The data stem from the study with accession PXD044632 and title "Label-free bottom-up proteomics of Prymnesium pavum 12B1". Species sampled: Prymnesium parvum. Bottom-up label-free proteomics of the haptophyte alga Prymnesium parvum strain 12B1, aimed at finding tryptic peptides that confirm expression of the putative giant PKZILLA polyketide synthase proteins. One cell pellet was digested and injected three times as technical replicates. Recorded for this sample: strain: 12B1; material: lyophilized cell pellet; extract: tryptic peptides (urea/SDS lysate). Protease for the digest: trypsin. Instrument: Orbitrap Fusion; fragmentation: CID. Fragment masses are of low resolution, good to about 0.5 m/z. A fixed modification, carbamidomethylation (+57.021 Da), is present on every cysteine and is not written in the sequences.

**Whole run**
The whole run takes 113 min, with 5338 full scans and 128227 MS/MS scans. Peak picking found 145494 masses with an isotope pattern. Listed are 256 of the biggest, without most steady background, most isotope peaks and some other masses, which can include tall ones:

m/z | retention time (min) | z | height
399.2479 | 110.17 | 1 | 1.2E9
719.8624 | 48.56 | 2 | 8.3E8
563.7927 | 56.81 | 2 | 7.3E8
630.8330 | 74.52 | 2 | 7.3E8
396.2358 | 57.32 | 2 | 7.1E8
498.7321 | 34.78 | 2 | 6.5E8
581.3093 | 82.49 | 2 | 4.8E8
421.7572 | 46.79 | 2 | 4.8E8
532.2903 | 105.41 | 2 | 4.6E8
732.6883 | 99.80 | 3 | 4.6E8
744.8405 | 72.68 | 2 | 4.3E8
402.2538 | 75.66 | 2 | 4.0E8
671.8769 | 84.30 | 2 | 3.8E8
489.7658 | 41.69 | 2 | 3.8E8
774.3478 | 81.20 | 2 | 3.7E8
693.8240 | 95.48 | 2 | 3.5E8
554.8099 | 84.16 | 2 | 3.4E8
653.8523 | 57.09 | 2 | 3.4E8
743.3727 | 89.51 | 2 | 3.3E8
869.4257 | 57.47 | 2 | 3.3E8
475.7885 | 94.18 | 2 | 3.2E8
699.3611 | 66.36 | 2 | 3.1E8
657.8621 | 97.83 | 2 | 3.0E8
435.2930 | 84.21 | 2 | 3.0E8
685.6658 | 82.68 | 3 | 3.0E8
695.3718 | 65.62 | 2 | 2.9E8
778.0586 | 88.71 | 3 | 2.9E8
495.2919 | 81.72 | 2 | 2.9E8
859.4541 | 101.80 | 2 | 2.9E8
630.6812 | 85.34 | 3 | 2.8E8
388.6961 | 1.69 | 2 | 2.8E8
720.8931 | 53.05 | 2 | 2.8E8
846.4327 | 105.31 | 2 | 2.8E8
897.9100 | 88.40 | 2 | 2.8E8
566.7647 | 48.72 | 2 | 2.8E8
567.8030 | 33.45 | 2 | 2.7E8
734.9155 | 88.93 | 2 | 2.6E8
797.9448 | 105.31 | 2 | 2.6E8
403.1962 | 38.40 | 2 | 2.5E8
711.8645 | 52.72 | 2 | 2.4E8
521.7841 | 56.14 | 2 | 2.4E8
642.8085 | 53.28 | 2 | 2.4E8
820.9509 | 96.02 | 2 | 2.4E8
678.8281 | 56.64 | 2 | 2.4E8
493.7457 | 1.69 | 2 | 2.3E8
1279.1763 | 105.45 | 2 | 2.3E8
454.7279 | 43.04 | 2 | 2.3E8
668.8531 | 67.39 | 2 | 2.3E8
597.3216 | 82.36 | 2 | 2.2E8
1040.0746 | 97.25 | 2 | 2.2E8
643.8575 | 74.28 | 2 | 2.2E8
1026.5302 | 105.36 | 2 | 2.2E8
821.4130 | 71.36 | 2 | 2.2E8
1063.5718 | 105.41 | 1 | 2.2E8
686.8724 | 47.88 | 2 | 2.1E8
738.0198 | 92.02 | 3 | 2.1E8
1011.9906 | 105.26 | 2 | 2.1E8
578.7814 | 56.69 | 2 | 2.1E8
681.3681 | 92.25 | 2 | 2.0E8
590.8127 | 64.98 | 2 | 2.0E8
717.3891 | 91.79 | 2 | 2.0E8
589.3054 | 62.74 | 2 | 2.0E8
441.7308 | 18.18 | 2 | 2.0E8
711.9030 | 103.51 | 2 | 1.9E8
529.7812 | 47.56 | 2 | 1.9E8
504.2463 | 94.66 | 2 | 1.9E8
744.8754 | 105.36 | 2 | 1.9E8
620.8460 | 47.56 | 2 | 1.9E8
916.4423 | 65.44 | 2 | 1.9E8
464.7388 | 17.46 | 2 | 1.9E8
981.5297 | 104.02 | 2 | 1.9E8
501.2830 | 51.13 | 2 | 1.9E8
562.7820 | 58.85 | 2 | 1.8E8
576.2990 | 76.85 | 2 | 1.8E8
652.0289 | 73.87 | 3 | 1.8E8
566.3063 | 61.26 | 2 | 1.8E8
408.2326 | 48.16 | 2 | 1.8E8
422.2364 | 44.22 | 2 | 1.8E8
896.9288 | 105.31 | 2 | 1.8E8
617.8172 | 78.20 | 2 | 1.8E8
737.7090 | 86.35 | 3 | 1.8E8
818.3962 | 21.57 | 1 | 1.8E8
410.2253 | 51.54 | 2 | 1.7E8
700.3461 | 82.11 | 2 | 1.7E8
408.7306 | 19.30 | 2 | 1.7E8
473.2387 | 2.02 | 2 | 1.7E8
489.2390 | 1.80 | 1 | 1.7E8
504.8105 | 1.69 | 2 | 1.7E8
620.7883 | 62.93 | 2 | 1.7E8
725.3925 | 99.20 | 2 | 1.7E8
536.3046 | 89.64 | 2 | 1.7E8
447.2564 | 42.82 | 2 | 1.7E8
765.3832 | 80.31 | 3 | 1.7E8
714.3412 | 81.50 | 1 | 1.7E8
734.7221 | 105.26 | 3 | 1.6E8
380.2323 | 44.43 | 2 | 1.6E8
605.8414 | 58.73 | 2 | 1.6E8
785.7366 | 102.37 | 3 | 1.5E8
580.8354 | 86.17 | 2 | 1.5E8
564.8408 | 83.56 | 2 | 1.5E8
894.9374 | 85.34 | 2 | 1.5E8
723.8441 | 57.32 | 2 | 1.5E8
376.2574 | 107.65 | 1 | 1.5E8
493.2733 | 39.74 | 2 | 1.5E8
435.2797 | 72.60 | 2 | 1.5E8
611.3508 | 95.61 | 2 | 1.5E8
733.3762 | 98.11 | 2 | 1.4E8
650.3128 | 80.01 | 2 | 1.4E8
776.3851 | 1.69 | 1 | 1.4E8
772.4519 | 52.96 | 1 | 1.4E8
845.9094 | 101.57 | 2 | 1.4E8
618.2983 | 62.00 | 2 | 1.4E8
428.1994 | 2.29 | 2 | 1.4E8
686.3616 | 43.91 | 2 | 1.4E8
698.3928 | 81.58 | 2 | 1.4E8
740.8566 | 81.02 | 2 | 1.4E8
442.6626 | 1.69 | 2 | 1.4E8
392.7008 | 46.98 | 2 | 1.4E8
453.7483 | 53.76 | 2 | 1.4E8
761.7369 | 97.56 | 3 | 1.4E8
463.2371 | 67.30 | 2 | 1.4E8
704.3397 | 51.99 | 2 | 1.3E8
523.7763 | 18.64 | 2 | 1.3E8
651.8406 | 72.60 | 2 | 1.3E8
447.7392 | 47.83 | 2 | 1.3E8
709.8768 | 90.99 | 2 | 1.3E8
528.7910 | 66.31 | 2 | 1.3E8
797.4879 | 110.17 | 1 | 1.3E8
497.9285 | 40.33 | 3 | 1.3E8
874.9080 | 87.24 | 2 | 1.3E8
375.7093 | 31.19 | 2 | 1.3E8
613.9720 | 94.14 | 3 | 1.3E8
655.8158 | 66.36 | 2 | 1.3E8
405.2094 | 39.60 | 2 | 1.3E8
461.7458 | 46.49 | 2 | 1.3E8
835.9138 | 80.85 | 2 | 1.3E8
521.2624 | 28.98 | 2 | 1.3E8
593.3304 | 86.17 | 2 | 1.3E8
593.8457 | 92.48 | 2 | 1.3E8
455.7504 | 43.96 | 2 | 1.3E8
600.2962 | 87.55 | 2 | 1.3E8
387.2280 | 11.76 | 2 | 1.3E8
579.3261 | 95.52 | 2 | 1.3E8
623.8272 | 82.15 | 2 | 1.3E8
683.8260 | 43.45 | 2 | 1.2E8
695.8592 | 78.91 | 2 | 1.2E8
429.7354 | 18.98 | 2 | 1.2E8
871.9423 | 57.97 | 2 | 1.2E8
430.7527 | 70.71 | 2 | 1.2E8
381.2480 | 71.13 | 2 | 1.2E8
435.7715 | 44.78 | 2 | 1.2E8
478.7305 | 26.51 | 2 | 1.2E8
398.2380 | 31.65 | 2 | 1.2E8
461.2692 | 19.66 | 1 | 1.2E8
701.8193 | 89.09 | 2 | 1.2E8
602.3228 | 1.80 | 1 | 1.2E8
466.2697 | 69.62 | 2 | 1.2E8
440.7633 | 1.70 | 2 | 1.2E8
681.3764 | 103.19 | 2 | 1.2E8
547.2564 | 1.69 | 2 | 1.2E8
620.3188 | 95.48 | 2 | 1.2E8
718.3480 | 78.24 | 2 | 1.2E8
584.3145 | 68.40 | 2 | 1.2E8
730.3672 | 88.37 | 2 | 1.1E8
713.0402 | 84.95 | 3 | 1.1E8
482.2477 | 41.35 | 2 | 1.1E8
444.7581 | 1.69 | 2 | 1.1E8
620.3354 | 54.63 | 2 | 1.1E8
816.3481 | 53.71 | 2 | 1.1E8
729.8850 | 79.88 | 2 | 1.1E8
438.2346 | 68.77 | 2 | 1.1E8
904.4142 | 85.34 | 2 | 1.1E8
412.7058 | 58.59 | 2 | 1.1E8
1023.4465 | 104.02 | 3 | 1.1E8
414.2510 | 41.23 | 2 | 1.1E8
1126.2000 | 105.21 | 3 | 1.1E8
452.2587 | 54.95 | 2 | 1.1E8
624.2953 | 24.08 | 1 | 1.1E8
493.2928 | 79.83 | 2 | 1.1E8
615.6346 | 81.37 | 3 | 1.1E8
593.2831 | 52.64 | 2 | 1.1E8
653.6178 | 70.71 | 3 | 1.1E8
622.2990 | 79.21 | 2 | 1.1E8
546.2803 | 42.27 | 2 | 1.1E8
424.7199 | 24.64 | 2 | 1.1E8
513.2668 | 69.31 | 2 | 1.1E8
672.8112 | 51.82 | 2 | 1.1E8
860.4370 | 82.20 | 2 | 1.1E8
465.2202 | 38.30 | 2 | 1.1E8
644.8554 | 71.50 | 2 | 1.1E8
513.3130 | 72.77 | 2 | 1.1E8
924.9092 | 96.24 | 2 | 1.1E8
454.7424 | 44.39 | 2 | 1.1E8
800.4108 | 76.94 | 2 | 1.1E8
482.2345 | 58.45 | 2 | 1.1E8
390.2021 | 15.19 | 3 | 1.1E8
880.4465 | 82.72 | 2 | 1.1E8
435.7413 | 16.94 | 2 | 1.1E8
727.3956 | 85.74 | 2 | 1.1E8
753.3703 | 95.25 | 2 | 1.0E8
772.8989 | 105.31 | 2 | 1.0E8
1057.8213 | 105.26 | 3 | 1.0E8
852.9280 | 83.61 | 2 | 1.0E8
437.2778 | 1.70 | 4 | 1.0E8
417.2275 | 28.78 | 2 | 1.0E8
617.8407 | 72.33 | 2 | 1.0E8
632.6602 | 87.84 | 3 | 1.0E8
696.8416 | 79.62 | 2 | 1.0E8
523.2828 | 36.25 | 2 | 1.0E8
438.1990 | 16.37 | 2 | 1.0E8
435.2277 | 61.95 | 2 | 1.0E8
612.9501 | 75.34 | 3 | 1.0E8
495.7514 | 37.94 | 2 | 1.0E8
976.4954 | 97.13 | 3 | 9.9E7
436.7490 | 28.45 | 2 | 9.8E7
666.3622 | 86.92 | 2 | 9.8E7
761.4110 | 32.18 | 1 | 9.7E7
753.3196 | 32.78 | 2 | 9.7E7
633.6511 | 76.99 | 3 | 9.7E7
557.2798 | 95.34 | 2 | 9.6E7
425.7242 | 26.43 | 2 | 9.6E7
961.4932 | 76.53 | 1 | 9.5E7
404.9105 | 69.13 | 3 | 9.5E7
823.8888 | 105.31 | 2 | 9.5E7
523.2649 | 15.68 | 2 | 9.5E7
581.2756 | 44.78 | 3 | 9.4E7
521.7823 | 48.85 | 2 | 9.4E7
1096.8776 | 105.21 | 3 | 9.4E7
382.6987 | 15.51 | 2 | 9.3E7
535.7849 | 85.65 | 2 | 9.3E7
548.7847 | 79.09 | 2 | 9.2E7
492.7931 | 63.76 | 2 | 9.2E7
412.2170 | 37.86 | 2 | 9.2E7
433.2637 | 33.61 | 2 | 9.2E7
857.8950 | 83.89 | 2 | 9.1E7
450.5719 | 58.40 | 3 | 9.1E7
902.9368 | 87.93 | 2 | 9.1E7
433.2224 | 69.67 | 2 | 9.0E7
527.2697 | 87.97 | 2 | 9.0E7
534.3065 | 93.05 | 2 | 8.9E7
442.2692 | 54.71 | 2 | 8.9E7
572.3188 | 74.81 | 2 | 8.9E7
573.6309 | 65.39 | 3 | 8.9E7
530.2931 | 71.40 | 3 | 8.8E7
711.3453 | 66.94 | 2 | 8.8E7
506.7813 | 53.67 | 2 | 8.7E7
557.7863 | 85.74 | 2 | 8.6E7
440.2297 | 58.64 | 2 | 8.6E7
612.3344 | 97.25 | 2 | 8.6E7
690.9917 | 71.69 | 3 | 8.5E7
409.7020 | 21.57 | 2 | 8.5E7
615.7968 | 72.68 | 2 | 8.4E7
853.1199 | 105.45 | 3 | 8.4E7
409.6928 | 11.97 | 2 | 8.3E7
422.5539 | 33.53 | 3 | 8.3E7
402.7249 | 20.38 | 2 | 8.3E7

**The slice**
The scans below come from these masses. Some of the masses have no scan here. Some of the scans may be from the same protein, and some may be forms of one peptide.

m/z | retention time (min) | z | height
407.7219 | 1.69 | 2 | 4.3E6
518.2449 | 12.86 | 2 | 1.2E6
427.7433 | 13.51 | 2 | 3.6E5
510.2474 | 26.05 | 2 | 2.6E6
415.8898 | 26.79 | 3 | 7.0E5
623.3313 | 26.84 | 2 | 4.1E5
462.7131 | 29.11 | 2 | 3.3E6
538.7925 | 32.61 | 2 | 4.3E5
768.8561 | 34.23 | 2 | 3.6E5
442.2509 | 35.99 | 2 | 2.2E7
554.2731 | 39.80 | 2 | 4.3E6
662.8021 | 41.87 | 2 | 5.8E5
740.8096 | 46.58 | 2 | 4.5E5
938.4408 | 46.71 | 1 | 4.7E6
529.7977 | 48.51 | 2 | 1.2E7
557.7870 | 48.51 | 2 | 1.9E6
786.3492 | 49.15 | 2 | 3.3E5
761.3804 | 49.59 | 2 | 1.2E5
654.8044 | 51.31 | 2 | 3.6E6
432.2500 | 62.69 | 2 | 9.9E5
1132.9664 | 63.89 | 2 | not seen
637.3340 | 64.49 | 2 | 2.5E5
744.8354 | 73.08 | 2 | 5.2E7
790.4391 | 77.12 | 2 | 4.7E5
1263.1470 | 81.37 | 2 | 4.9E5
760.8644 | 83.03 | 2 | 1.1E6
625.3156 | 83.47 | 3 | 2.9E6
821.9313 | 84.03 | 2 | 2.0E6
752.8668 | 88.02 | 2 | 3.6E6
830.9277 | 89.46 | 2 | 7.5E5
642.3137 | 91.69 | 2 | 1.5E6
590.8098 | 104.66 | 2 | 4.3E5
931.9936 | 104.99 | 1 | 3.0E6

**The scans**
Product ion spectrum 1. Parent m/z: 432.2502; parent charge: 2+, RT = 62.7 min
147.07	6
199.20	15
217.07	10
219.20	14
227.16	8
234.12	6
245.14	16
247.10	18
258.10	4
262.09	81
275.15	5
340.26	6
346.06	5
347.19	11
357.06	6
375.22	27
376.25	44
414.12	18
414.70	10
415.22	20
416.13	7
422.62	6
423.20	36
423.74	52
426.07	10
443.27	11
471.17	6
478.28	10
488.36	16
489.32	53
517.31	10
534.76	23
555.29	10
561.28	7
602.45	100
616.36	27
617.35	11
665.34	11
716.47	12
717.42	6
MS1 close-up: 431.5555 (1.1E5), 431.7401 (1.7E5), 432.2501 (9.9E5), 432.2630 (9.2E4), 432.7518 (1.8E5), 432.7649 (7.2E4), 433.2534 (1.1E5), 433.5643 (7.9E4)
Potential peptides:
- FNLLTQK | 99%
From: PDZ domain-containing protein (AB1Y20_010386, A0AB34IPN6)
Matched peaks: 147.07 y1 | 234.12 a2 | 245.14 b2-17 | 258.10 y2-17 | 262.09 b2 | 275.15 y2 | 347.19 a3 | 375.22 b3 | 376.25 y3 | 423.74 precursor-18^2 | 488.36 b4 | 489.32 y4 | 561.28 a5 | 602.45 y5 | 716.47 y6 | 717.42 b6

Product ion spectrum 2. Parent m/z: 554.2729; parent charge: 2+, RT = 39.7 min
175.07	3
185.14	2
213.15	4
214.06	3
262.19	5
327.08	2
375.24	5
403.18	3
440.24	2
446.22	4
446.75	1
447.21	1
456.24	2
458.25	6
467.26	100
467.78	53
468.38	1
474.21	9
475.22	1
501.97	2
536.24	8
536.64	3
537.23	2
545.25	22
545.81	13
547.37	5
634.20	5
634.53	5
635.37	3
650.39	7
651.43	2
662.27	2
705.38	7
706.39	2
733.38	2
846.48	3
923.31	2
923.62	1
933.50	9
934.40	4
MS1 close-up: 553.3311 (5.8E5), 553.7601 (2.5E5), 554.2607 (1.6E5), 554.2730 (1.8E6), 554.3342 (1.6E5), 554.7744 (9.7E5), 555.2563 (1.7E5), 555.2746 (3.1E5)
Potential peptides:
- SSPMASTALSR | 99%
From: EamA domain-containing protein (AB1Y20_014532, A0AB34IEM2)
Matched peaks: 262.19 y2 | 403.18 b4 | 456.24 b5-18 | 467.26 y9^2 | 474.21 b5 | 475.22 b5+i | 545.25 precursor-18^2 | 547.37 y5 | 662.27 b7 | 733.38 b8 | 846.48 b9 | 933.50 y9 or b10

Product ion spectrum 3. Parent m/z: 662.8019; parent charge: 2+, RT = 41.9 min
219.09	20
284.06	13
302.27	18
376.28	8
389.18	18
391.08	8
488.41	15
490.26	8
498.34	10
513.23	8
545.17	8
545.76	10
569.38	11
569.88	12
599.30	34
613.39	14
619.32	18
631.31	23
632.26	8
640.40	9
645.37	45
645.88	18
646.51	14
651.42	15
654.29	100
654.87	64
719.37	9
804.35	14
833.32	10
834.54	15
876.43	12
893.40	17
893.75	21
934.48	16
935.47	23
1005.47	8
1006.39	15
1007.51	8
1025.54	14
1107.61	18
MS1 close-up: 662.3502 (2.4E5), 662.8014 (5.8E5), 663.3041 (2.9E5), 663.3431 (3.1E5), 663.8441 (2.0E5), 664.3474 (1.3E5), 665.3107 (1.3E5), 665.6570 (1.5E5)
Potential peptides:
- M[Oxidation]ATATDVDEISR | 90%
From: Uncharacterized protein (AB1Y20_013119, A0AB34IMN3)
Matched peaks: 219.09 b2 | 302.27 b3-18 | 391.08 b4 | 619.32 y5 | 654.29 precursor-18^2 | 833.32 y7 | 934.48 y8 | 1005.47 y9

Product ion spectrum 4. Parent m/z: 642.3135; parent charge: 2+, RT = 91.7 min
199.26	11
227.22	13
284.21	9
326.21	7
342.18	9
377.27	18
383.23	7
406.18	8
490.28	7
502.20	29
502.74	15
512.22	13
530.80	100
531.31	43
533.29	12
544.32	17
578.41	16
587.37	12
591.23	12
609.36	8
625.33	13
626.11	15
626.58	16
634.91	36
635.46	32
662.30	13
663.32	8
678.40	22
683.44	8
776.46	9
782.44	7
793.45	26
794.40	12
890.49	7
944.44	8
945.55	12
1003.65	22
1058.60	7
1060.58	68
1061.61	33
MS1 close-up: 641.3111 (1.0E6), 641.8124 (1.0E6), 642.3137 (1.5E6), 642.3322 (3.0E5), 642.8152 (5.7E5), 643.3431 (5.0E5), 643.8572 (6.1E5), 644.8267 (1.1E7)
Potential peptides: unassigned

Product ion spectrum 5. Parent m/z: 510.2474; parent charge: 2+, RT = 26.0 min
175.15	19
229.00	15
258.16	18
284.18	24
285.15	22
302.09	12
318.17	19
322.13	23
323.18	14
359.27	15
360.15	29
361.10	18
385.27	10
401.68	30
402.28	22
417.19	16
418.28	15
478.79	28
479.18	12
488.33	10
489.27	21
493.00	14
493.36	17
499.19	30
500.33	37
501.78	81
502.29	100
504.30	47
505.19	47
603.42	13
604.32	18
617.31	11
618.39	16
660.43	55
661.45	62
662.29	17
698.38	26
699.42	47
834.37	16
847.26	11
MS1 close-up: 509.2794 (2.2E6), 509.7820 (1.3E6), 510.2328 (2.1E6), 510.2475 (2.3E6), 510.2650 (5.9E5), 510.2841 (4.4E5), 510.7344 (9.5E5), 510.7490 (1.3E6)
Potential peptides:
- GGNMGVSVNGK | 99%
From: Chalcone isomerase domain-containing protein (AB1Y20_022350, A0AB34JJA0)
Matched peaks: 229.00 b3 | 318.17 y3 | 360.15 b4 | 417.19 y4 or b5 | 499.19 b6-17 | 504.30 y5 | 603.42 y6 | 660.43 y7

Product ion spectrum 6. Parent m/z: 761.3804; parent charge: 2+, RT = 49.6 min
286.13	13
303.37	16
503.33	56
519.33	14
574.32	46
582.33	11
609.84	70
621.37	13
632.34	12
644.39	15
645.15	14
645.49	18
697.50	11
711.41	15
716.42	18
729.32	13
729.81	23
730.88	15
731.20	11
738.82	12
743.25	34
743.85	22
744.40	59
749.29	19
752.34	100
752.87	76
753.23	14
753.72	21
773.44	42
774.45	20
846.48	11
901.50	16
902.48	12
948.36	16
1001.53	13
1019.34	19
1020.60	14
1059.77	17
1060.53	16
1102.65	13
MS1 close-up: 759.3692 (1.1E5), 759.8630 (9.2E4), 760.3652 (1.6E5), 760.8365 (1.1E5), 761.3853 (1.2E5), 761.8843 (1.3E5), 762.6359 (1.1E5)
Potential peptides:
- AYVEGTQGAAAGSALR | 99%
From: PDZ domain-containing protein (AB1Y20_001682, A0AB34KCQ5)
Matched peaks: 503.33 y5 | 574.32 y6 | 621.37 b6 | 644.39 y14^2 | 645.49 y7 | 716.42 y8 | 749.29 b7 | 752.34 precursor-18^2 | 773.44 y9 | 774.45 y9+i | 901.50 y10 | 902.48 y10+i | 948.36 b10 | 1001.53 b11-18 | 1019.34 b11

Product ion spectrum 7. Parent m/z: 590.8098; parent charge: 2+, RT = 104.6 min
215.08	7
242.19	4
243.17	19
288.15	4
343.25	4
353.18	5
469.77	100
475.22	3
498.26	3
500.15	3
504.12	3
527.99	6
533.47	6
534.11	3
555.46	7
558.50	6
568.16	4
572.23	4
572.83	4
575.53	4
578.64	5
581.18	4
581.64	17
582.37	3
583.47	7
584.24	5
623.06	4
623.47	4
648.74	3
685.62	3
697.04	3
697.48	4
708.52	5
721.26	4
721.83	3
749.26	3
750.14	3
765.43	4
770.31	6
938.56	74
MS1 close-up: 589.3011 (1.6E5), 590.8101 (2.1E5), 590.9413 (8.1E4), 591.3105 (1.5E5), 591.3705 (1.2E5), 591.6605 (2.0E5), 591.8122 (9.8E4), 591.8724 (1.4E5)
Potential peptides:
- IEPAFMFGLR | 98%
From: Non-specific serine/threonine protein kinase (AB1Y20_022186, A0AB34JIL3)
Matched peaks: 215.08 a2 | 243.17 b2 | 288.15 y2 | 469.77 y8^2 | 558.50 b5 | 581.64 precursor-18^2 | 623.47 y5 | 770.31 y6 | 938.56 y8

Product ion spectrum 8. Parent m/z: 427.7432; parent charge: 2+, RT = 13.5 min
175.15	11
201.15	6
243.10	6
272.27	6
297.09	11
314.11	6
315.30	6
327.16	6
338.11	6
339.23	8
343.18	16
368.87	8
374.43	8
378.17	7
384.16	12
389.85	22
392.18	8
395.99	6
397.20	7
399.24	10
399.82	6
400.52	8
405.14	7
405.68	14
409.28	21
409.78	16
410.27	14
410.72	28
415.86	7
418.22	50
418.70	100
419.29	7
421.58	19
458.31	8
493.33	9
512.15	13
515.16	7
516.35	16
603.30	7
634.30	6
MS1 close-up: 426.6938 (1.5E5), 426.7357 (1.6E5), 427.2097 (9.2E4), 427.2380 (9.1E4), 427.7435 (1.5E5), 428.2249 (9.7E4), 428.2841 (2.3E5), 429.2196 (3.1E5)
Potential peptides:
- SLAALHSR | 70%
- LSAAISHR | 15%
From: Trehalase (AB1Y20_023186, A0AB34JG00), if the peptide is right
Matched peaks (first sequence): 175.15 y1 | 201.15 b2 | 272.27 b3 | 343.18 b4 | 384.16 y7^2 | 399.24 y3 | 418.70 precursor-18^2 | 512.15 y4

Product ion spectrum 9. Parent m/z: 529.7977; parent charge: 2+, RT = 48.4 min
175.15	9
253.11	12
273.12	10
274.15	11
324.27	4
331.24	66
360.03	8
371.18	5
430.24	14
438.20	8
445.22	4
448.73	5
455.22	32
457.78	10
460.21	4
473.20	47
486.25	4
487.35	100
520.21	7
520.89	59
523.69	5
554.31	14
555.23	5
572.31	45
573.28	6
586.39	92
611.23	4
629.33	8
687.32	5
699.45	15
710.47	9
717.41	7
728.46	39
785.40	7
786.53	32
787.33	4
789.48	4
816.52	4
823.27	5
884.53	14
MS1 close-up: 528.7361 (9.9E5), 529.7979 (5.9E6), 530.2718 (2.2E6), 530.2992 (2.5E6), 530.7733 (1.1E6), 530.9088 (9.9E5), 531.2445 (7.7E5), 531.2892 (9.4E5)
Potential peptides:
- SGQSLVGVGVR | 99%
From: Chalcone isomerase domain-containing protein (AB1Y20_022350, A0AB34JJA0)
Matched peaks: 175.15 y1 | 273.12 b3 | 274.15 y2 | 331.24 y3 | 360.03 b4 | 430.24 y4 | 445.22 a5 | 448.73 y9-18^2 | 455.22 b5-18 | 457.78 y9^2 | 473.20 b5 | 486.25 y10^2 | 487.35 y5 | 520.89 precursor-18^2 | 554.31 b6-18 | 572.31 b6 | 573.28 b6+i | 586.39 y6 | 611.23 b7-18 | 629.33 b7 | 699.45 y7 | 710.47 b8-18 | 728.46 b8 | 785.40 b9 | 786.53 y8 | 787.33 y8+i | 884.53 b10

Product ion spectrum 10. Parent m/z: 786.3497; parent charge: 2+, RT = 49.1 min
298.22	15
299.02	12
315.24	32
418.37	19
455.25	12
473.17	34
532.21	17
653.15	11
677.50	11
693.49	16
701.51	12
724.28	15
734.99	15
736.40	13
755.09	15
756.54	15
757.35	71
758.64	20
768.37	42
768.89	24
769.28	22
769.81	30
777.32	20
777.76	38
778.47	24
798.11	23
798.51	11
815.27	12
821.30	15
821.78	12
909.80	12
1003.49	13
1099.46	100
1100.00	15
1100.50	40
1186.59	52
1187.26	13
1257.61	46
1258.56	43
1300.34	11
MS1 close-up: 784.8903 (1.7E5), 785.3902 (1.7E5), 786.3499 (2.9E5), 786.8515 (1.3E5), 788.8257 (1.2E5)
Potential peptides:
- WQASPMNPQNGGER | 99%
From: YABBY protein C-terminal domain-containing protein (AB1Y20_017535, A0AB34JNQ6)
Matched peaks: 298.22 b2-17 | 315.24 b2 | 418.37 y4 | 455.25 b4-18 | 473.17 b4 | 532.21 y5 | 693.49 y13^2 | 701.51 b6 | 757.35 y7 | 777.76 precursor-18^2 | 815.27 b7 | 1099.46 y10 | 1186.59 y11 | 1257.61 y12 | 1258.56 y12+i

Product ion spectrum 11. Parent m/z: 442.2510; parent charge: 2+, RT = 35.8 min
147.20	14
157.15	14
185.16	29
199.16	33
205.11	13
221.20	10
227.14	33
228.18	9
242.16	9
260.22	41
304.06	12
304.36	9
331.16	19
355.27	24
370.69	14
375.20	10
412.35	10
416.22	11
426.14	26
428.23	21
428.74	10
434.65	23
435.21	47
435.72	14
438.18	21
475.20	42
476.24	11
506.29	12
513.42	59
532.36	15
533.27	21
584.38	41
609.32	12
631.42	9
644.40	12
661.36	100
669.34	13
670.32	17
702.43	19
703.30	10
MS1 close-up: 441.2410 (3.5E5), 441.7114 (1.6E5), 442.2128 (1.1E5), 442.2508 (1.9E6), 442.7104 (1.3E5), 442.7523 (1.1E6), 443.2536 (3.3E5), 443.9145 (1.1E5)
Potential peptides: none found

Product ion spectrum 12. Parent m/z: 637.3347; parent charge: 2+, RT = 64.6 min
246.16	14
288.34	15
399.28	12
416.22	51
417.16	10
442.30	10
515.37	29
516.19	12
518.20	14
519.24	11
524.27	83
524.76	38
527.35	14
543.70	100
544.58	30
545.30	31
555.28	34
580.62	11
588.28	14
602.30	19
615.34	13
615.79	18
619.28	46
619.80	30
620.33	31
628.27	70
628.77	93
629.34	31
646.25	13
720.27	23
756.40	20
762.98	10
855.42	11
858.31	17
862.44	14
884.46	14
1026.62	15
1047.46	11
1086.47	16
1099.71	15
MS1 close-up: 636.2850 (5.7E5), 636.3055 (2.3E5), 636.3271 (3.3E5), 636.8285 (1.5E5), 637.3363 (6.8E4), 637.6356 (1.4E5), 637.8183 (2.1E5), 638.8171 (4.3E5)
Potential peptides:
- SCAAQQLVQLR | 99%
From: Uncharacterized protein (AB1Y20_001763, A0AB34KAE4)
Matched peaks: 288.34 y2 | 399.28 y3-17 | 416.22 y3 | 417.16 y3+i | 515.37 y4 | 516.19 y4+i | 518.20 b5 | 628.77 precursor-18^2 | 646.25 b6 | 756.40 y6 | 858.31 b8 | 884.46 y7 | 1026.62 y9 | 1099.71 b10

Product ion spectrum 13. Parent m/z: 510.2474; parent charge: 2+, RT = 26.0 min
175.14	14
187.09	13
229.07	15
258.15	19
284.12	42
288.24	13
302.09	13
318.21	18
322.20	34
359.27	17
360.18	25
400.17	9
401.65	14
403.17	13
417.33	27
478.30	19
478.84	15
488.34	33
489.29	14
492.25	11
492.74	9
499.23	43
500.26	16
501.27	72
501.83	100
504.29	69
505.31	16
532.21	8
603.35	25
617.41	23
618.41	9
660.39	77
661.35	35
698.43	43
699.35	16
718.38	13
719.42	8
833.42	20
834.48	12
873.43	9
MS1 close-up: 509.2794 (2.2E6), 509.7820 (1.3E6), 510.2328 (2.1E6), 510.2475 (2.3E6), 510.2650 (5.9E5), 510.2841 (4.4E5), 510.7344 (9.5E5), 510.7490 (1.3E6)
Same precursor as scan 5 and at about the same time. Recurring here: scan 5's b3, b4, y3, y5, y6 and y7.
Potential peptides:
- GGNMGVSVNGK | 99%
From: Chalcone isomerase domain-containing protein (AB1Y20_022350, A0AB34JJA0)
Matched peaks: 187.09 y2-17 | 229.07 b3 | 318.21 y3 | 360.18 b4 | 400.17 b5-17 | 417.33 y4 | 499.23 b6-17 | 500.26 b6-17+i | 501.27 precursor-18^2 | 504.29 y5 | 505.31 y5+i | 603.35 y6 | 660.39 y7 | 661.35 y7+i | 873.43 b10

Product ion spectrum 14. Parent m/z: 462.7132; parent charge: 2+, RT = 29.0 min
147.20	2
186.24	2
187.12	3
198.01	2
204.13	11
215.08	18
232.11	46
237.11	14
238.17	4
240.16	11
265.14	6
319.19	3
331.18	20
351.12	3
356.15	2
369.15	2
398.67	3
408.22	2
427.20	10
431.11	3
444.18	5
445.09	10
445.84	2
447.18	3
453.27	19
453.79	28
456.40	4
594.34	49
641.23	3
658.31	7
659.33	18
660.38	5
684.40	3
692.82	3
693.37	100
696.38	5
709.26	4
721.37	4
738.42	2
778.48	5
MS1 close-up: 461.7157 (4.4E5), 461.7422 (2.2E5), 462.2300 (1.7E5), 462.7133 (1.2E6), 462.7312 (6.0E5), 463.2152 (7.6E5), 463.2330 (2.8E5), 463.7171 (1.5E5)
Potential peptides:
- ACVEGGFGK | 99%
From: Chalcone isomerase domain-containing protein (AB1Y20_022350, A0AB34JJA0)
Matched peaks: 147.20 y1 | 186.24 y2-18 | 187.12 y2-17 | 204.13 y2 or a2 | 215.08 b2-17 | 232.11 b2 | 331.18 b3 | 351.12 y3 | 408.22 y4 | 427.20 y8^2 | 453.79 precursor-18^2 | 594.34 y6 | 693.37 y7 | 721.37 b7 | 778.48 b8

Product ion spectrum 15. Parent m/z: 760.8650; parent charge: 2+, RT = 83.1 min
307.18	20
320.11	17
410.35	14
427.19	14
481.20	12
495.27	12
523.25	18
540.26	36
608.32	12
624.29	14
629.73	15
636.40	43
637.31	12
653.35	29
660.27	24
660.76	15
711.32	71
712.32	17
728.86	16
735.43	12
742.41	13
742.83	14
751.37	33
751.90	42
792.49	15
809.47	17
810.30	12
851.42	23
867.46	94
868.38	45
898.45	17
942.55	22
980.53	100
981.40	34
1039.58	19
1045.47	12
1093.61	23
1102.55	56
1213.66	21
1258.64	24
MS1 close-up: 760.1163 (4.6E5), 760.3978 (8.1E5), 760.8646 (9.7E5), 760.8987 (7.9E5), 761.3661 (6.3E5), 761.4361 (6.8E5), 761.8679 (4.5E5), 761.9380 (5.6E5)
Potential peptides:
- VYGVGM[Oxidation]YVDSLSSK | 99%
From: Chalcone isomerase domain-containing protein (AB1Y20_022350, A0AB34JJA0)
Matched peaks: 320.11 b3 | 523.25 y9^2 | 636.40 y6 | 637.31 y6+i | 711.32 y13^2 | 735.43 y7 | 751.90 precursor-18^2 | 867.46 b8-18 | 868.38 b8-18+i | 898.45 y8 | 1045.47 y9 | 1102.55 y10 | 1258.64 y12

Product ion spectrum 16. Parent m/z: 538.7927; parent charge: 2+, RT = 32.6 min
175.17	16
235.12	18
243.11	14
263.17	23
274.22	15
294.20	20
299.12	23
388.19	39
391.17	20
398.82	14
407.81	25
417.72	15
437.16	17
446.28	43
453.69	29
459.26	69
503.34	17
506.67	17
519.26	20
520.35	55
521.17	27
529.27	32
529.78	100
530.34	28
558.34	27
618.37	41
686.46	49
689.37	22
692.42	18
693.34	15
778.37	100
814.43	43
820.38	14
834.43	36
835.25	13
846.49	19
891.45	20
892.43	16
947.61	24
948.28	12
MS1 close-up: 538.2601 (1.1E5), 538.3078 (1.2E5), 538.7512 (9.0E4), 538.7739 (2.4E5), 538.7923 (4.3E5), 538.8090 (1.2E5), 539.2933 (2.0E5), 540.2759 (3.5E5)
Potential peptides:
- VYQQVANVR | 99%
From: FH2 domain-containing protein (AB1Y20_001294, A0AB34KB04)
Matched peaks: 175.17 y1 | 235.12 a2 | 263.17 b2 | 274.22 y2 | 388.19 y3 | 391.17 b3 | 407.81 y7^2 | 459.26 y4 | 519.26 b4 | 529.78 precursor-18^2 | 558.34 y5 | 618.37 b5 | 686.46 y6 | 689.37 b6 | 814.43 y7

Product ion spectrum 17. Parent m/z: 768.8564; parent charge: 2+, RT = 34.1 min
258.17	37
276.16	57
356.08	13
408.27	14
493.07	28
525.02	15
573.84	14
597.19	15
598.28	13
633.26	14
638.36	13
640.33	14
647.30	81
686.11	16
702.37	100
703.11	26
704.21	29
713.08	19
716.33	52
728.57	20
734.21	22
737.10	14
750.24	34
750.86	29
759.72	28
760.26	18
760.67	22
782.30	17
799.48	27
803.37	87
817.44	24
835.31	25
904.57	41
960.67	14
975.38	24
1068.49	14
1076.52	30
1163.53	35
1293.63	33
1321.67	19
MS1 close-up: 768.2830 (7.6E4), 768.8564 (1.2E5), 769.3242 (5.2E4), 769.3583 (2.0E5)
Potential peptides:
- SQSASTATTPDDSLR | 99%
From: Non-specific serine/threonine protein kinase (AB1Y20_022186, A0AB34JIL3)
Matched peaks: 356.08 b4-18 | 633.26 b7 | 702.37 y6 | 716.33 b8-18 or y14-18^2 | 734.21 b8 | 759.72 precursor-18^2 | 803.37 y7 | 817.44 b9-18 | 835.31 b9 | 904.57 y8 | 975.38 y9 | 1076.52 y10 | 1163.53 y11 | 1321.67 y13

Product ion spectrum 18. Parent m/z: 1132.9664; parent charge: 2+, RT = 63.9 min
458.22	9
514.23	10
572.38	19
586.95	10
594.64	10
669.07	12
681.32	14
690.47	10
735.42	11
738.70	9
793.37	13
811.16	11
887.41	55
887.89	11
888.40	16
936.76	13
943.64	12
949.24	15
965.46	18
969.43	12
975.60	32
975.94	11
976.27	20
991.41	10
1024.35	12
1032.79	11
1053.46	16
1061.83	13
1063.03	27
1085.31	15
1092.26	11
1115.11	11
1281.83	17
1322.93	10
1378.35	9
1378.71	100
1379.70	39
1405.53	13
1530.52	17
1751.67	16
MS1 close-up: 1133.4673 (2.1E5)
Potential peptides:
- AEDPTDEEPSGGDVMEVDGTSK | 90%
From: Non-specific serine/threonine protein kinase (AB1Y20_022186, A0AB34JIL3)
Matched peaks: 514.23 b5 | 735.42 y7 | 887.41 b8 | 965.46 y9 | 975.60 y19^2 | 1053.46 b10-18 | 1281.83 y13 | 1378.71 y14 | 1379.70 y14+i | 1530.52 b15 | 1751.67 y17

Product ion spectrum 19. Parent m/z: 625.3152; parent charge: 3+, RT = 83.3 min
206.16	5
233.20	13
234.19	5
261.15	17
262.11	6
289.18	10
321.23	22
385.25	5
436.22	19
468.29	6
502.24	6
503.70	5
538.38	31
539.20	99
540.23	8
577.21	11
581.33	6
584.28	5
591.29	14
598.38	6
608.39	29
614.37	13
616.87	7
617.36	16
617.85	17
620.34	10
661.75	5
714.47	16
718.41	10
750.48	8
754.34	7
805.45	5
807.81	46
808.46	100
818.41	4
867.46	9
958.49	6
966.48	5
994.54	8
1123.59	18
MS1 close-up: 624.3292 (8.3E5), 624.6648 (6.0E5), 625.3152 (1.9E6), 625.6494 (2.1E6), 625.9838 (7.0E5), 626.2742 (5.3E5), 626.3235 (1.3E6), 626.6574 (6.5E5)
Potential peptides:
- VHKVAMEATTKQEEDR isolated at M+2 | 50%
- AAHAQEAAQAKASYGELR isolated at M+2 | 10%
From: Uncharacterized protein (AB1Y20_003683, A0AB34J5F6), if the peptide is right
Matched peaks (first sequence): 503.70 y8^2 | 539.20 y9^2 | 718.41 b13-18^2 | 754.34 y13^2 | 818.41 y14^2

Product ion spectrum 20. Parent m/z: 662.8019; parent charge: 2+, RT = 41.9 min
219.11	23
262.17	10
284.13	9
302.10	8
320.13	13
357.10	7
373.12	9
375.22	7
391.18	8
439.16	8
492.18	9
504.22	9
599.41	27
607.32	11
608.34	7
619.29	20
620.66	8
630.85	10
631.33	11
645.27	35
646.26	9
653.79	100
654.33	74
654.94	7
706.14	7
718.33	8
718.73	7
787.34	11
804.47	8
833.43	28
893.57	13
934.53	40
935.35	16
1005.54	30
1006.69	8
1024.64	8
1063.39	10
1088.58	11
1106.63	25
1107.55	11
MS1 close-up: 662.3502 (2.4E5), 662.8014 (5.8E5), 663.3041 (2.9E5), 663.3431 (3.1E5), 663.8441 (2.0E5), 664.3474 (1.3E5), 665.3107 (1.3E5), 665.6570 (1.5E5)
The same precursor as scan 3 and at about the same time. Shared peaks include that scan's b2, b4, y5, y7, y8 and y9.
Potential peptides:
- M[Oxidation]ATATDVDEISR | 99%
From: Uncharacterized protein (AB1Y20_013119, A0AB34IMN3)
Matched peaks: 219.11 b2 | 262.17 y2 | 302.10 b3-18 | 320.13 b3 | 357.10 y3-18 | 373.12 b4-18 | 375.22 y3 | 391.18 b4 | 492.18 b5 | 504.22 y4 | 607.32 b6 | 619.29 y5 | 653.79 precursor-18^2 | 718.33 y6 | 833.43 y7 | 934.53 y8 | 935.35 y8+i | 1005.54 y9 | 1006.69 y9+i | 1063.39 b10 | 1088.58 y10-18 | 1106.63 y10 | 1107.55 y10+i

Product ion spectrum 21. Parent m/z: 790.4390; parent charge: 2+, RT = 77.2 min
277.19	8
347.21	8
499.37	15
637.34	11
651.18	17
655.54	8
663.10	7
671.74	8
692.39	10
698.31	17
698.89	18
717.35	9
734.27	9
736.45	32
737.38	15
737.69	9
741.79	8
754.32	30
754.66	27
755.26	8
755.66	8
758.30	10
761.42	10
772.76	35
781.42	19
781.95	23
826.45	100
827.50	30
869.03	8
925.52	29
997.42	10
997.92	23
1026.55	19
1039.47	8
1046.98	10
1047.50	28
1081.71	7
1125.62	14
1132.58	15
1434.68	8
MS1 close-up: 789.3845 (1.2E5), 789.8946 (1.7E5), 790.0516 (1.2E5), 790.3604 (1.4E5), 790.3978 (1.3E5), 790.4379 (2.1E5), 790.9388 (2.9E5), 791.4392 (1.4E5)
Potential peptides:
- LGQGVSLVPTEPGAVR | 90%
From: Non-specific serine/threonine protein kinase (AB1Y20_022186, A0AB34JIL3)
Matched peaks: 499.37 y5 | 637.34 b7-18 | 655.54 b7 | 736.45 b8-18 | 754.32 b8 | 781.42 precursor-18^2 | 826.45 y8 | 827.50 y8+i | 925.52 y9 | 1081.71 b11 | 1125.62 y11

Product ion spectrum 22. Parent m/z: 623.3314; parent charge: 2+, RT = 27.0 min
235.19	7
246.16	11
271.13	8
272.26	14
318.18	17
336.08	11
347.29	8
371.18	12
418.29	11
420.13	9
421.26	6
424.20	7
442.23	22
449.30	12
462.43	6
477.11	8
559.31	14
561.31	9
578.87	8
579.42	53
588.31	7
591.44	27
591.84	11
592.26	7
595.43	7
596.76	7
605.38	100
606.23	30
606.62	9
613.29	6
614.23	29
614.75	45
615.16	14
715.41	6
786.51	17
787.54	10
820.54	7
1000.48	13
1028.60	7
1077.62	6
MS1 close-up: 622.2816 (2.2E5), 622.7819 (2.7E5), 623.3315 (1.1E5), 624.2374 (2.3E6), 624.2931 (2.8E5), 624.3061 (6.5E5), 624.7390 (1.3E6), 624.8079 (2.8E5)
Potential peptides:
- M[Oxidation]AGAIAESVKPR | 90%
From: Chalcone isomerase domain-containing protein (AB1Y20_022350, A0AB34JJA0)
Matched peaks: 272.26 y2 | 347.29 b4 | 442.23 b5-18 | 614.75 precursor-18^2 | 715.41 y6 | 786.51 y7 | 787.54 y7+i

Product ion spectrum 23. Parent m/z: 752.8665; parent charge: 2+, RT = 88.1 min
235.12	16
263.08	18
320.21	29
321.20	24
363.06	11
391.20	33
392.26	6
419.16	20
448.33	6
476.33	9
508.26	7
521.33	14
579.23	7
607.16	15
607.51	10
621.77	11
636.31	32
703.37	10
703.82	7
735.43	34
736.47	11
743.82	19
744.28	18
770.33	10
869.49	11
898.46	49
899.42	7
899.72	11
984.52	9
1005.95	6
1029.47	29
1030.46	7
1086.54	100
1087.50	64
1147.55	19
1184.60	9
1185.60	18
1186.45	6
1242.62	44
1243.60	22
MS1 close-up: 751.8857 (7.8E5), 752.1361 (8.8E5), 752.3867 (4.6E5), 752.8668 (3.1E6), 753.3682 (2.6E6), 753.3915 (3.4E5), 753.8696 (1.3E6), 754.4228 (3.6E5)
Relative to scan 15, the neutral mass is about 16.00 Da lighter. Recurring here: scan 15's b3, y6, y7 and y8. Moved by the same mass, divided by the ion's charge: scan 15's y9 to 1029.47, y10 to 1086.54, y12 to 1242.62, y13^2 to 703.37.
Potential peptides:
- VYGVGMYVDSLSSK | 99%
From: Chalcone isomerase domain-containing protein (AB1Y20_022350, A0AB34JJA0)
Matched peaks: 235.12 a2 | 263.08 b2 | 320.21 b3 | 321.20 y3 | 391.20 a4 | 419.16 b4 | 448.33 a5 | 476.33 b5 | 521.33 y5 | 579.23 a6 | 607.16 b6 | 621.77 y12^2 | 636.31 y6 | 703.37 y13^2 | 735.43 y7 | 736.47 y7+i | 743.82 precursor-18^2 | 770.33 b7 | 869.49 b8 | 898.46 y8 | 899.42 y8+i | 984.52 b9 | 1029.47 y9 | 1030.46 y9+i | 1086.54 y10 | 1087.50 y10+i | 1184.60 b11 | 1185.60 y11 | 1186.45 y11+i | 1242.62 y12 | 1243.60 y12+i

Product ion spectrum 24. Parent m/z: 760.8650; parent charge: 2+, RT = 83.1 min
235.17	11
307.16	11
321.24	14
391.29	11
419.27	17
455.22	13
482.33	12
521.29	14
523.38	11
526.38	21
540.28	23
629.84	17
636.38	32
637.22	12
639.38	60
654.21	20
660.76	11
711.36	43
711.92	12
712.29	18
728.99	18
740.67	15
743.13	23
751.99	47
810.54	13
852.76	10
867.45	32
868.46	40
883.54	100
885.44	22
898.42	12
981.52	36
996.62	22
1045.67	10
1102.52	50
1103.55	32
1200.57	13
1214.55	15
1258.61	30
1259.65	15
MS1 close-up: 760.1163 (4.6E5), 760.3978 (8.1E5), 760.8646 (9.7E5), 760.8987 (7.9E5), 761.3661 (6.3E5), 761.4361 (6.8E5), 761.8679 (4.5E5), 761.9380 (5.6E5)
The same precursor as scan 15 and at about the same time. Shared peaks include that scan's y6, y8, y9, y9^2, y10, y12 and y13^2.
Potential peptides:
- VYGVGM[Oxidation]YVDSLSSK | 99%
From: Chalcone isomerase domain-containing protein (AB1Y20_022350, A0AB34JJA0)
Matched peaks: 235.17 a2 | 321.24 y3 | 391.29 a4 | 419.27 b4 | 521.29 y5 | 523.38 y9^2 | 629.84 y12^2 | 636.38 y6 | 637.22 y6+i | 711.36 y13^2 | 751.99 precursor-18^2 | 867.45 b8-18 | 885.44 b8 | 898.42 y8 | 1045.67 y9 | 1102.52 y10 | 1103.55 y10+i | 1200.57 b11 | 1258.61 y12 | 1259.65 y12+i

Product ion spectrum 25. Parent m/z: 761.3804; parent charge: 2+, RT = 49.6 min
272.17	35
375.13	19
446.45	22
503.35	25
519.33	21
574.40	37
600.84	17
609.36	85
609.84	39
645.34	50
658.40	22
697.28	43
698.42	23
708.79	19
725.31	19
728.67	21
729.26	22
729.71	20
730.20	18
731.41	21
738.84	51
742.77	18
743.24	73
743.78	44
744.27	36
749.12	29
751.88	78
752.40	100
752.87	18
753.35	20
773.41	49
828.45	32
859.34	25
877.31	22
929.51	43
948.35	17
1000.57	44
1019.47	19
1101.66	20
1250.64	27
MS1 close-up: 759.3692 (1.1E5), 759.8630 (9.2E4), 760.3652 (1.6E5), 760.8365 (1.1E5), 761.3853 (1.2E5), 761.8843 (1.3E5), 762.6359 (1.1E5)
Same precursor as scan 6 and at about the same time. Recurring here: that scan's b7, b10, b11, y5, y6, y7 and y9.
Potential peptides:
- AYVEGTQGAAAGSALR | 90%
From: PDZ domain-containing protein (AB1Y20_001682, A0AB34KCQ5)
Matched peaks: 446.45 y4 | 503.35 y5 | 574.40 y6 | 645.34 y7 | 731.41 b7-18 | 749.12 b7 | 752.40 precursor-18^2 | 773.41 y9 | 859.34 b9-18 | 877.31 b9 | 948.35 b10 | 1019.47 b11

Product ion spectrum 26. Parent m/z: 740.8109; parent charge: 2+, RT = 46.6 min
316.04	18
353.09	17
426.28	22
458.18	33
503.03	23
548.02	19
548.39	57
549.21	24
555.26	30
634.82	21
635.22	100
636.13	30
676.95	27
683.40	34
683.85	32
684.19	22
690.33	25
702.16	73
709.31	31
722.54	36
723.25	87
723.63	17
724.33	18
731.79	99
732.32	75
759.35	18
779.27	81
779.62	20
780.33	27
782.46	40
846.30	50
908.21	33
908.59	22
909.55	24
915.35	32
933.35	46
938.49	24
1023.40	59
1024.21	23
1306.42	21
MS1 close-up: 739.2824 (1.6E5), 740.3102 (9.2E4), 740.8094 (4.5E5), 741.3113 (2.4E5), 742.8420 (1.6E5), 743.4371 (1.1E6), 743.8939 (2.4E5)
Potential peptides:
- ADEAADEGSSPFER | 99%
From: WW domain-containing protein (AB1Y20_007451, A0AB34IXZ4)
Matched peaks: 316.04 b3 | 458.18 b5 | 548.39 y4 | 549.21 y4+i | 555.26 b6-18 | 635.22 y5 | 636.13 y5+i | 702.16 b7 | 722.54 y6 | 731.79 precursor-18^2 | 759.35 b8 | 779.27 y7 | 846.30 b9 | 908.21 y8 | 915.35 b10-18 | 933.35 b10 | 1023.40 y9 | 1024.21 y9+i | 1306.42 b13

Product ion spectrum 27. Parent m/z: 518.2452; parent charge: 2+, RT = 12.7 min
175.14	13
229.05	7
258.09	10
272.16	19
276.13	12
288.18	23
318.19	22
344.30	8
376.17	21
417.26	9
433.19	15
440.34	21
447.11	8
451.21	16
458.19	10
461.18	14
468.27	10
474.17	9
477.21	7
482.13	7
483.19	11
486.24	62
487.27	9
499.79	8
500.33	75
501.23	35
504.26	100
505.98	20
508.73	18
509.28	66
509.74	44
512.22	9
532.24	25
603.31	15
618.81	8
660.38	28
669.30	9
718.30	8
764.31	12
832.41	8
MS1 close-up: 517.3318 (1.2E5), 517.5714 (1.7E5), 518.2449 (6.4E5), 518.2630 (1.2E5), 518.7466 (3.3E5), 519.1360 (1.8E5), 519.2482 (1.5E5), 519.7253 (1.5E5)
Compared with scan 5, this peptide measures about 16.00 Da heavier. Shared peaks include scan 5's b3, y3, y5, y6 and y7. Moved by the same mass: that scan's b4 to 376.17.
Potential peptides:
- GGNM[Oxidation]GVSVNGK | 99%
From: Chalcone isomerase domain-containing protein (AB1Y20_022350, A0AB34JJA0)
Matched peaks: 229.05 b3 | 318.19 y3 | 376.17 b4 | 417.26 y4 | 433.19 b5 | 461.18 y9^2 | 504.26 y5 | 509.28 precursor-18^2 | 532.24 b6 | 603.31 y6 | 660.38 y7 | 718.30 b8 | 832.41 b9

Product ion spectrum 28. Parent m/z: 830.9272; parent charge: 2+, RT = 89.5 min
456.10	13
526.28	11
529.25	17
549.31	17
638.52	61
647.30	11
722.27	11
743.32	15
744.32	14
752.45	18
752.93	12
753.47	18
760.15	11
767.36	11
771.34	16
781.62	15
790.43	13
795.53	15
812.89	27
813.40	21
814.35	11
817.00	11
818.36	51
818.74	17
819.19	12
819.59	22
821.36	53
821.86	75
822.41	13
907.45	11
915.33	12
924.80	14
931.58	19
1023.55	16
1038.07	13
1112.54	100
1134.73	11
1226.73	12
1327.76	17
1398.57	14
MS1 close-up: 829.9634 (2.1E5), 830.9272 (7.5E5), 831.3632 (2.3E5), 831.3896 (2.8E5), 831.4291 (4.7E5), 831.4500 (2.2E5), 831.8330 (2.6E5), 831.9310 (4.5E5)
Potential peptides:
- AYVTNPDFDPPLIAK | 90%
From: Uncharacterized protein (AB1Y20_003683, A0AB34J5F6)
Matched peaks: 549.31 b5 | 638.52 y6 | 743.32 b7-18 | 753.47 y7 | 795.53 y14^2 | 821.86 precursor-18^2 | 1023.55 b9 | 1112.54 y10 | 1226.73 y11 | 1327.76 y12

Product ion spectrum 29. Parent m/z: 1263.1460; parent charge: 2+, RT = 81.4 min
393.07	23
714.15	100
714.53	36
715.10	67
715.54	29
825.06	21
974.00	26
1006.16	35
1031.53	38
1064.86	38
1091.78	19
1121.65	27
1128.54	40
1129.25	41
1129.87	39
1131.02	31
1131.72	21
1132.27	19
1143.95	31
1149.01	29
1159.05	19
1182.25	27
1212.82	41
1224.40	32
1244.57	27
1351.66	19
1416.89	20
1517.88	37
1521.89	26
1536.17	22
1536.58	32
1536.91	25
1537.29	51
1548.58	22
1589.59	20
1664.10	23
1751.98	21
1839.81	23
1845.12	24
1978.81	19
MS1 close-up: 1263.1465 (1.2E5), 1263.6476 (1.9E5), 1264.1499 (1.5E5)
Potential peptides:
- SPVITLNHAASPLDTTSASPYVQR | 90%
From: EamA domain-containing protein (AB1Y20_014532, A0AB34IEM2)
Matched peaks: 1064.86 y20^2 | 1091.78 b11 | 1121.65 y21^2 | 1224.40 y11 | 1416.89 b14 | 1517.88 b15 | 1521.89 y14 | 1664.10 y16

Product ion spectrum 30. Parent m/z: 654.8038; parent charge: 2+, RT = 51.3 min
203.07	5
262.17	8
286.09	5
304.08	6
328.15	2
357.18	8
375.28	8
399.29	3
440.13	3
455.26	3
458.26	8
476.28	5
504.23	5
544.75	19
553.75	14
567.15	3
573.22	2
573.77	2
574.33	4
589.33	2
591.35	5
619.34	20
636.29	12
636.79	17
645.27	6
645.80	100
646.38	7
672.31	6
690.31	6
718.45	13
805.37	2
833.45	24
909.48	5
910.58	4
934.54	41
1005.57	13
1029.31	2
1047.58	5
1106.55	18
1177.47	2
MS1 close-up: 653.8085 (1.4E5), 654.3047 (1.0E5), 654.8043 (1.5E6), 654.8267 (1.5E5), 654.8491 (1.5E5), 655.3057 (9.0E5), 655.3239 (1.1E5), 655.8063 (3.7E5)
Relative to scan 3, this peptide measures about 16.00 Da lighter. The peaks in common include scan 3's y5, y7, y8 and y9. Moved by the same mass: that scan's b2 to 203.07.
Potential peptides:
- MATATDVDEISR | 99%
From: Uncharacterized protein (AB1Y20_013119, A0AB34IMN3)
Matched peaks: 203.07 b2 | 262.17 y2 | 286.09 b3-18 | 304.08 b3 | 357.18 b4-18 | 458.26 b5-18 | 476.28 b5 | 504.23 y4 | 544.75 y10-18^2 | 553.75 y10^2 | 573.22 b6-18 | 589.33 y11^2 | 591.35 b6 | 619.34 y5 | 645.80 precursor-18^2 | 672.31 b7-18 | 690.31 b7 | 718.45 y6 | 805.37 b8 | 833.45 y7 | 934.54 y8 | 1005.57 y9 | 1047.58 b10 | 1106.55 y10 | 1177.47 y11

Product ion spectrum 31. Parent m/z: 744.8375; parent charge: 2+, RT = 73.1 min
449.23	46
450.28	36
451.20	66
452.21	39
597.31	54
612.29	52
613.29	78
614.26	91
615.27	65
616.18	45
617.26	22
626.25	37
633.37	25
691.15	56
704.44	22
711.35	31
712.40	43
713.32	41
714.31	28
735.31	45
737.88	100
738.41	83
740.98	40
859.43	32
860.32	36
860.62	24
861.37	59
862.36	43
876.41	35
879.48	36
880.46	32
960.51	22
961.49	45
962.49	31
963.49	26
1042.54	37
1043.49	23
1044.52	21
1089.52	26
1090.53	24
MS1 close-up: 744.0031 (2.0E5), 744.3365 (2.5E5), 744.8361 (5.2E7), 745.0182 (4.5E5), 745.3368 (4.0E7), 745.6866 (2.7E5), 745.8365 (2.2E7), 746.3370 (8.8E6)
Potential peptides: none found

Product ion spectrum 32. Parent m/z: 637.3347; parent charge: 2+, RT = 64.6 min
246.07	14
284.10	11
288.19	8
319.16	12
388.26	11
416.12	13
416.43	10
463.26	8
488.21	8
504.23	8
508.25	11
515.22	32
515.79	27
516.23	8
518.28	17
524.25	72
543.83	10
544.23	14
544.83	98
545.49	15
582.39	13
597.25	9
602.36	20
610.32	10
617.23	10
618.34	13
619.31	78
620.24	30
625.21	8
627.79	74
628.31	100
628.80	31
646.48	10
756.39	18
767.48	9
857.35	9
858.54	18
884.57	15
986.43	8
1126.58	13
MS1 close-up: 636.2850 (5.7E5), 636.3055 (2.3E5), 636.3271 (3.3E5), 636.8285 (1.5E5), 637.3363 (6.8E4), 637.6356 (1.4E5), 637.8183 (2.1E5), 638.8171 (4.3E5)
The same precursor as scan 12 and at about the same time. The peaks in common include that scan's b5, b6, b8, y2, y3, y4, y6 and y7.
Potential peptides:
- SCAAQQLVQLR | 99%
From: Uncharacterized protein (AB1Y20_001763, A0AB34KAE4)
Matched peaks: 288.19 y2 | 319.16 b3 | 416.12 y3 | 515.22 y4 | 518.28 b5 | 618.34 a6 | 646.48 b6 | 756.39 y6 | 858.54 b8 | 884.57 y7 | 986.43 b9

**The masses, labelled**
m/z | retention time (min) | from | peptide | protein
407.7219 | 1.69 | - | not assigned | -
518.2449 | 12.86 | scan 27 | GGNM[Oxidation]GVSVNGK | Chalcone isomerase domain-containing protein (A0AB34JJA0)
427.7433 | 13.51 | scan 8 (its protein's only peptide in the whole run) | SLAALHSR (uncertain) | Trehalase (A0AB34JG00), if the peptide is right (rests on one peptide)
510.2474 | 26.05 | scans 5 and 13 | GGNMGVSVNGK | Chalcone isomerase domain-containing protein (A0AB34JJA0)
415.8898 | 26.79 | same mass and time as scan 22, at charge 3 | M[Oxidation]AGAIAESVKPR | Chalcone isomerase domain-containing protein (A0AB34JJA0)
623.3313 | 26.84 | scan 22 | M[Oxidation]AGAIAESVKPR | Chalcone isomerase domain-containing protein (A0AB34JJA0)
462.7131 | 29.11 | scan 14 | ACVEGGFGK | Chalcone isomerase domain-containing protein (A0AB34JJA0)
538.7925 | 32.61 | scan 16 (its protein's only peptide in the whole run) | VYQQVANVR | FH2 domain-containing protein (A0AB34KB04) (rests on one peptide)
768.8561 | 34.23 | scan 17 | SQSASTATTPDDSLR | Non-specific serine/threonine protein kinase (A0AB34JIL3)
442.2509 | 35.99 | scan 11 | not assigned | -
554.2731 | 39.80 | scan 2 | SSPMASTALSR | EamA domain-containing protein (A0AB34IEM2)
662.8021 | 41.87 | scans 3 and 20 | M[Oxidation]ATATDVDEISR | Uncharacterized protein (A0AB34IMN3)
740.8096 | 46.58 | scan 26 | ADEAADEGSSPFER | WW domain-containing protein (A0AB34IXZ4)
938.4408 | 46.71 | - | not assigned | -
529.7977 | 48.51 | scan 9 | SGQSLVGVGVR | Chalcone isomerase domain-containing protein (A0AB34JJA0)
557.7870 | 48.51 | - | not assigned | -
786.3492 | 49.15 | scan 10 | WQASPMNPQNGGER | YABBY protein C-terminal domain-containing protein (A0AB34JNQ6)
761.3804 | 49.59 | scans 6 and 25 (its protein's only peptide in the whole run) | AYVEGTQGAAAGSALR | PDZ domain-containing protein (A0AB34KCQ5) (rests on one peptide)
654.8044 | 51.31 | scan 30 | MATATDVDEISR | Uncharacterized protein (A0AB34IMN3)
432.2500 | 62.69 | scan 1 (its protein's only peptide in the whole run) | FNLLTQK | PDZ domain-containing protein (A0AB34IPN6) (rests on one peptide)
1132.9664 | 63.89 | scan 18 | AEDPTDEEPSGGDVMEVDGTSK | Non-specific serine/threonine protein kinase (A0AB34JIL3)
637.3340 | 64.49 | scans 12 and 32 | SCAAQQLVQLR | Uncharacterized protein (A0AB34KAE4)
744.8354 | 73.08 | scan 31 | not assigned | -
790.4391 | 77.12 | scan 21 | LGQGVSLVPTEPGAVR | Non-specific serine/threonine protein kinase (A0AB34JIL3)
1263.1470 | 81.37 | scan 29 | SPVITLNHAASPLDTTSASPYVQR | EamA domain-containing protein (A0AB34IEM2)
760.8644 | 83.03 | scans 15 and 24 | VYGVGM[Oxidation]YVDSLSSK | Chalcone isomerase domain-containing protein (A0AB34JJA0)
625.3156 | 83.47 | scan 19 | VHKVAMEATTKQEEDR isolated at M+2 (uncertain) | Uncharacterized protein (A0AB34J5F6), if the peptide is right
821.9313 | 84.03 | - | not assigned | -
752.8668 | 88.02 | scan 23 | VYGVGMYVDSLSSK | Chalcone isomerase domain-containing protein (A0AB34JJA0)
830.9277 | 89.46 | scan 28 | AYVTNPDFDPPLIAK | Uncharacterized protein (A0AB34J5F6)
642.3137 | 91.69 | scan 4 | not assigned | -
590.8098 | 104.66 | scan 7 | IEPAFMFGLR | Non-specific serine/threonine protein kinase (A0AB34JIL3)
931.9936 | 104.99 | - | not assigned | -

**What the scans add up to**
- Scans 2 and 29: 2 peptides of EamA domain-containing protein (AB1Y20_014532, A0AB34IEM2). These scans cover residues 380-414 of its 430 residues.
- Scans 5, 9, 13, 14, 15, 22, 23, 24 and 27: 5 peptides of Chalcone isomerase domain-containing protein (AB1Y20_022350, A0AB34JJA0). These scans cover residues 30-40, 47-60, 81-89, 104-115 and 155-165 of its 205 residues.
- Scans 7, 17, 18 and 21: 4 peptides of Non-specific serine/threonine protein kinase (AB1Y20_022186, A0AB34JIL3). These scans cover residues 2048-2062, 2174-2183, 3317-3332 and 3517-3538 of its 3615 residues.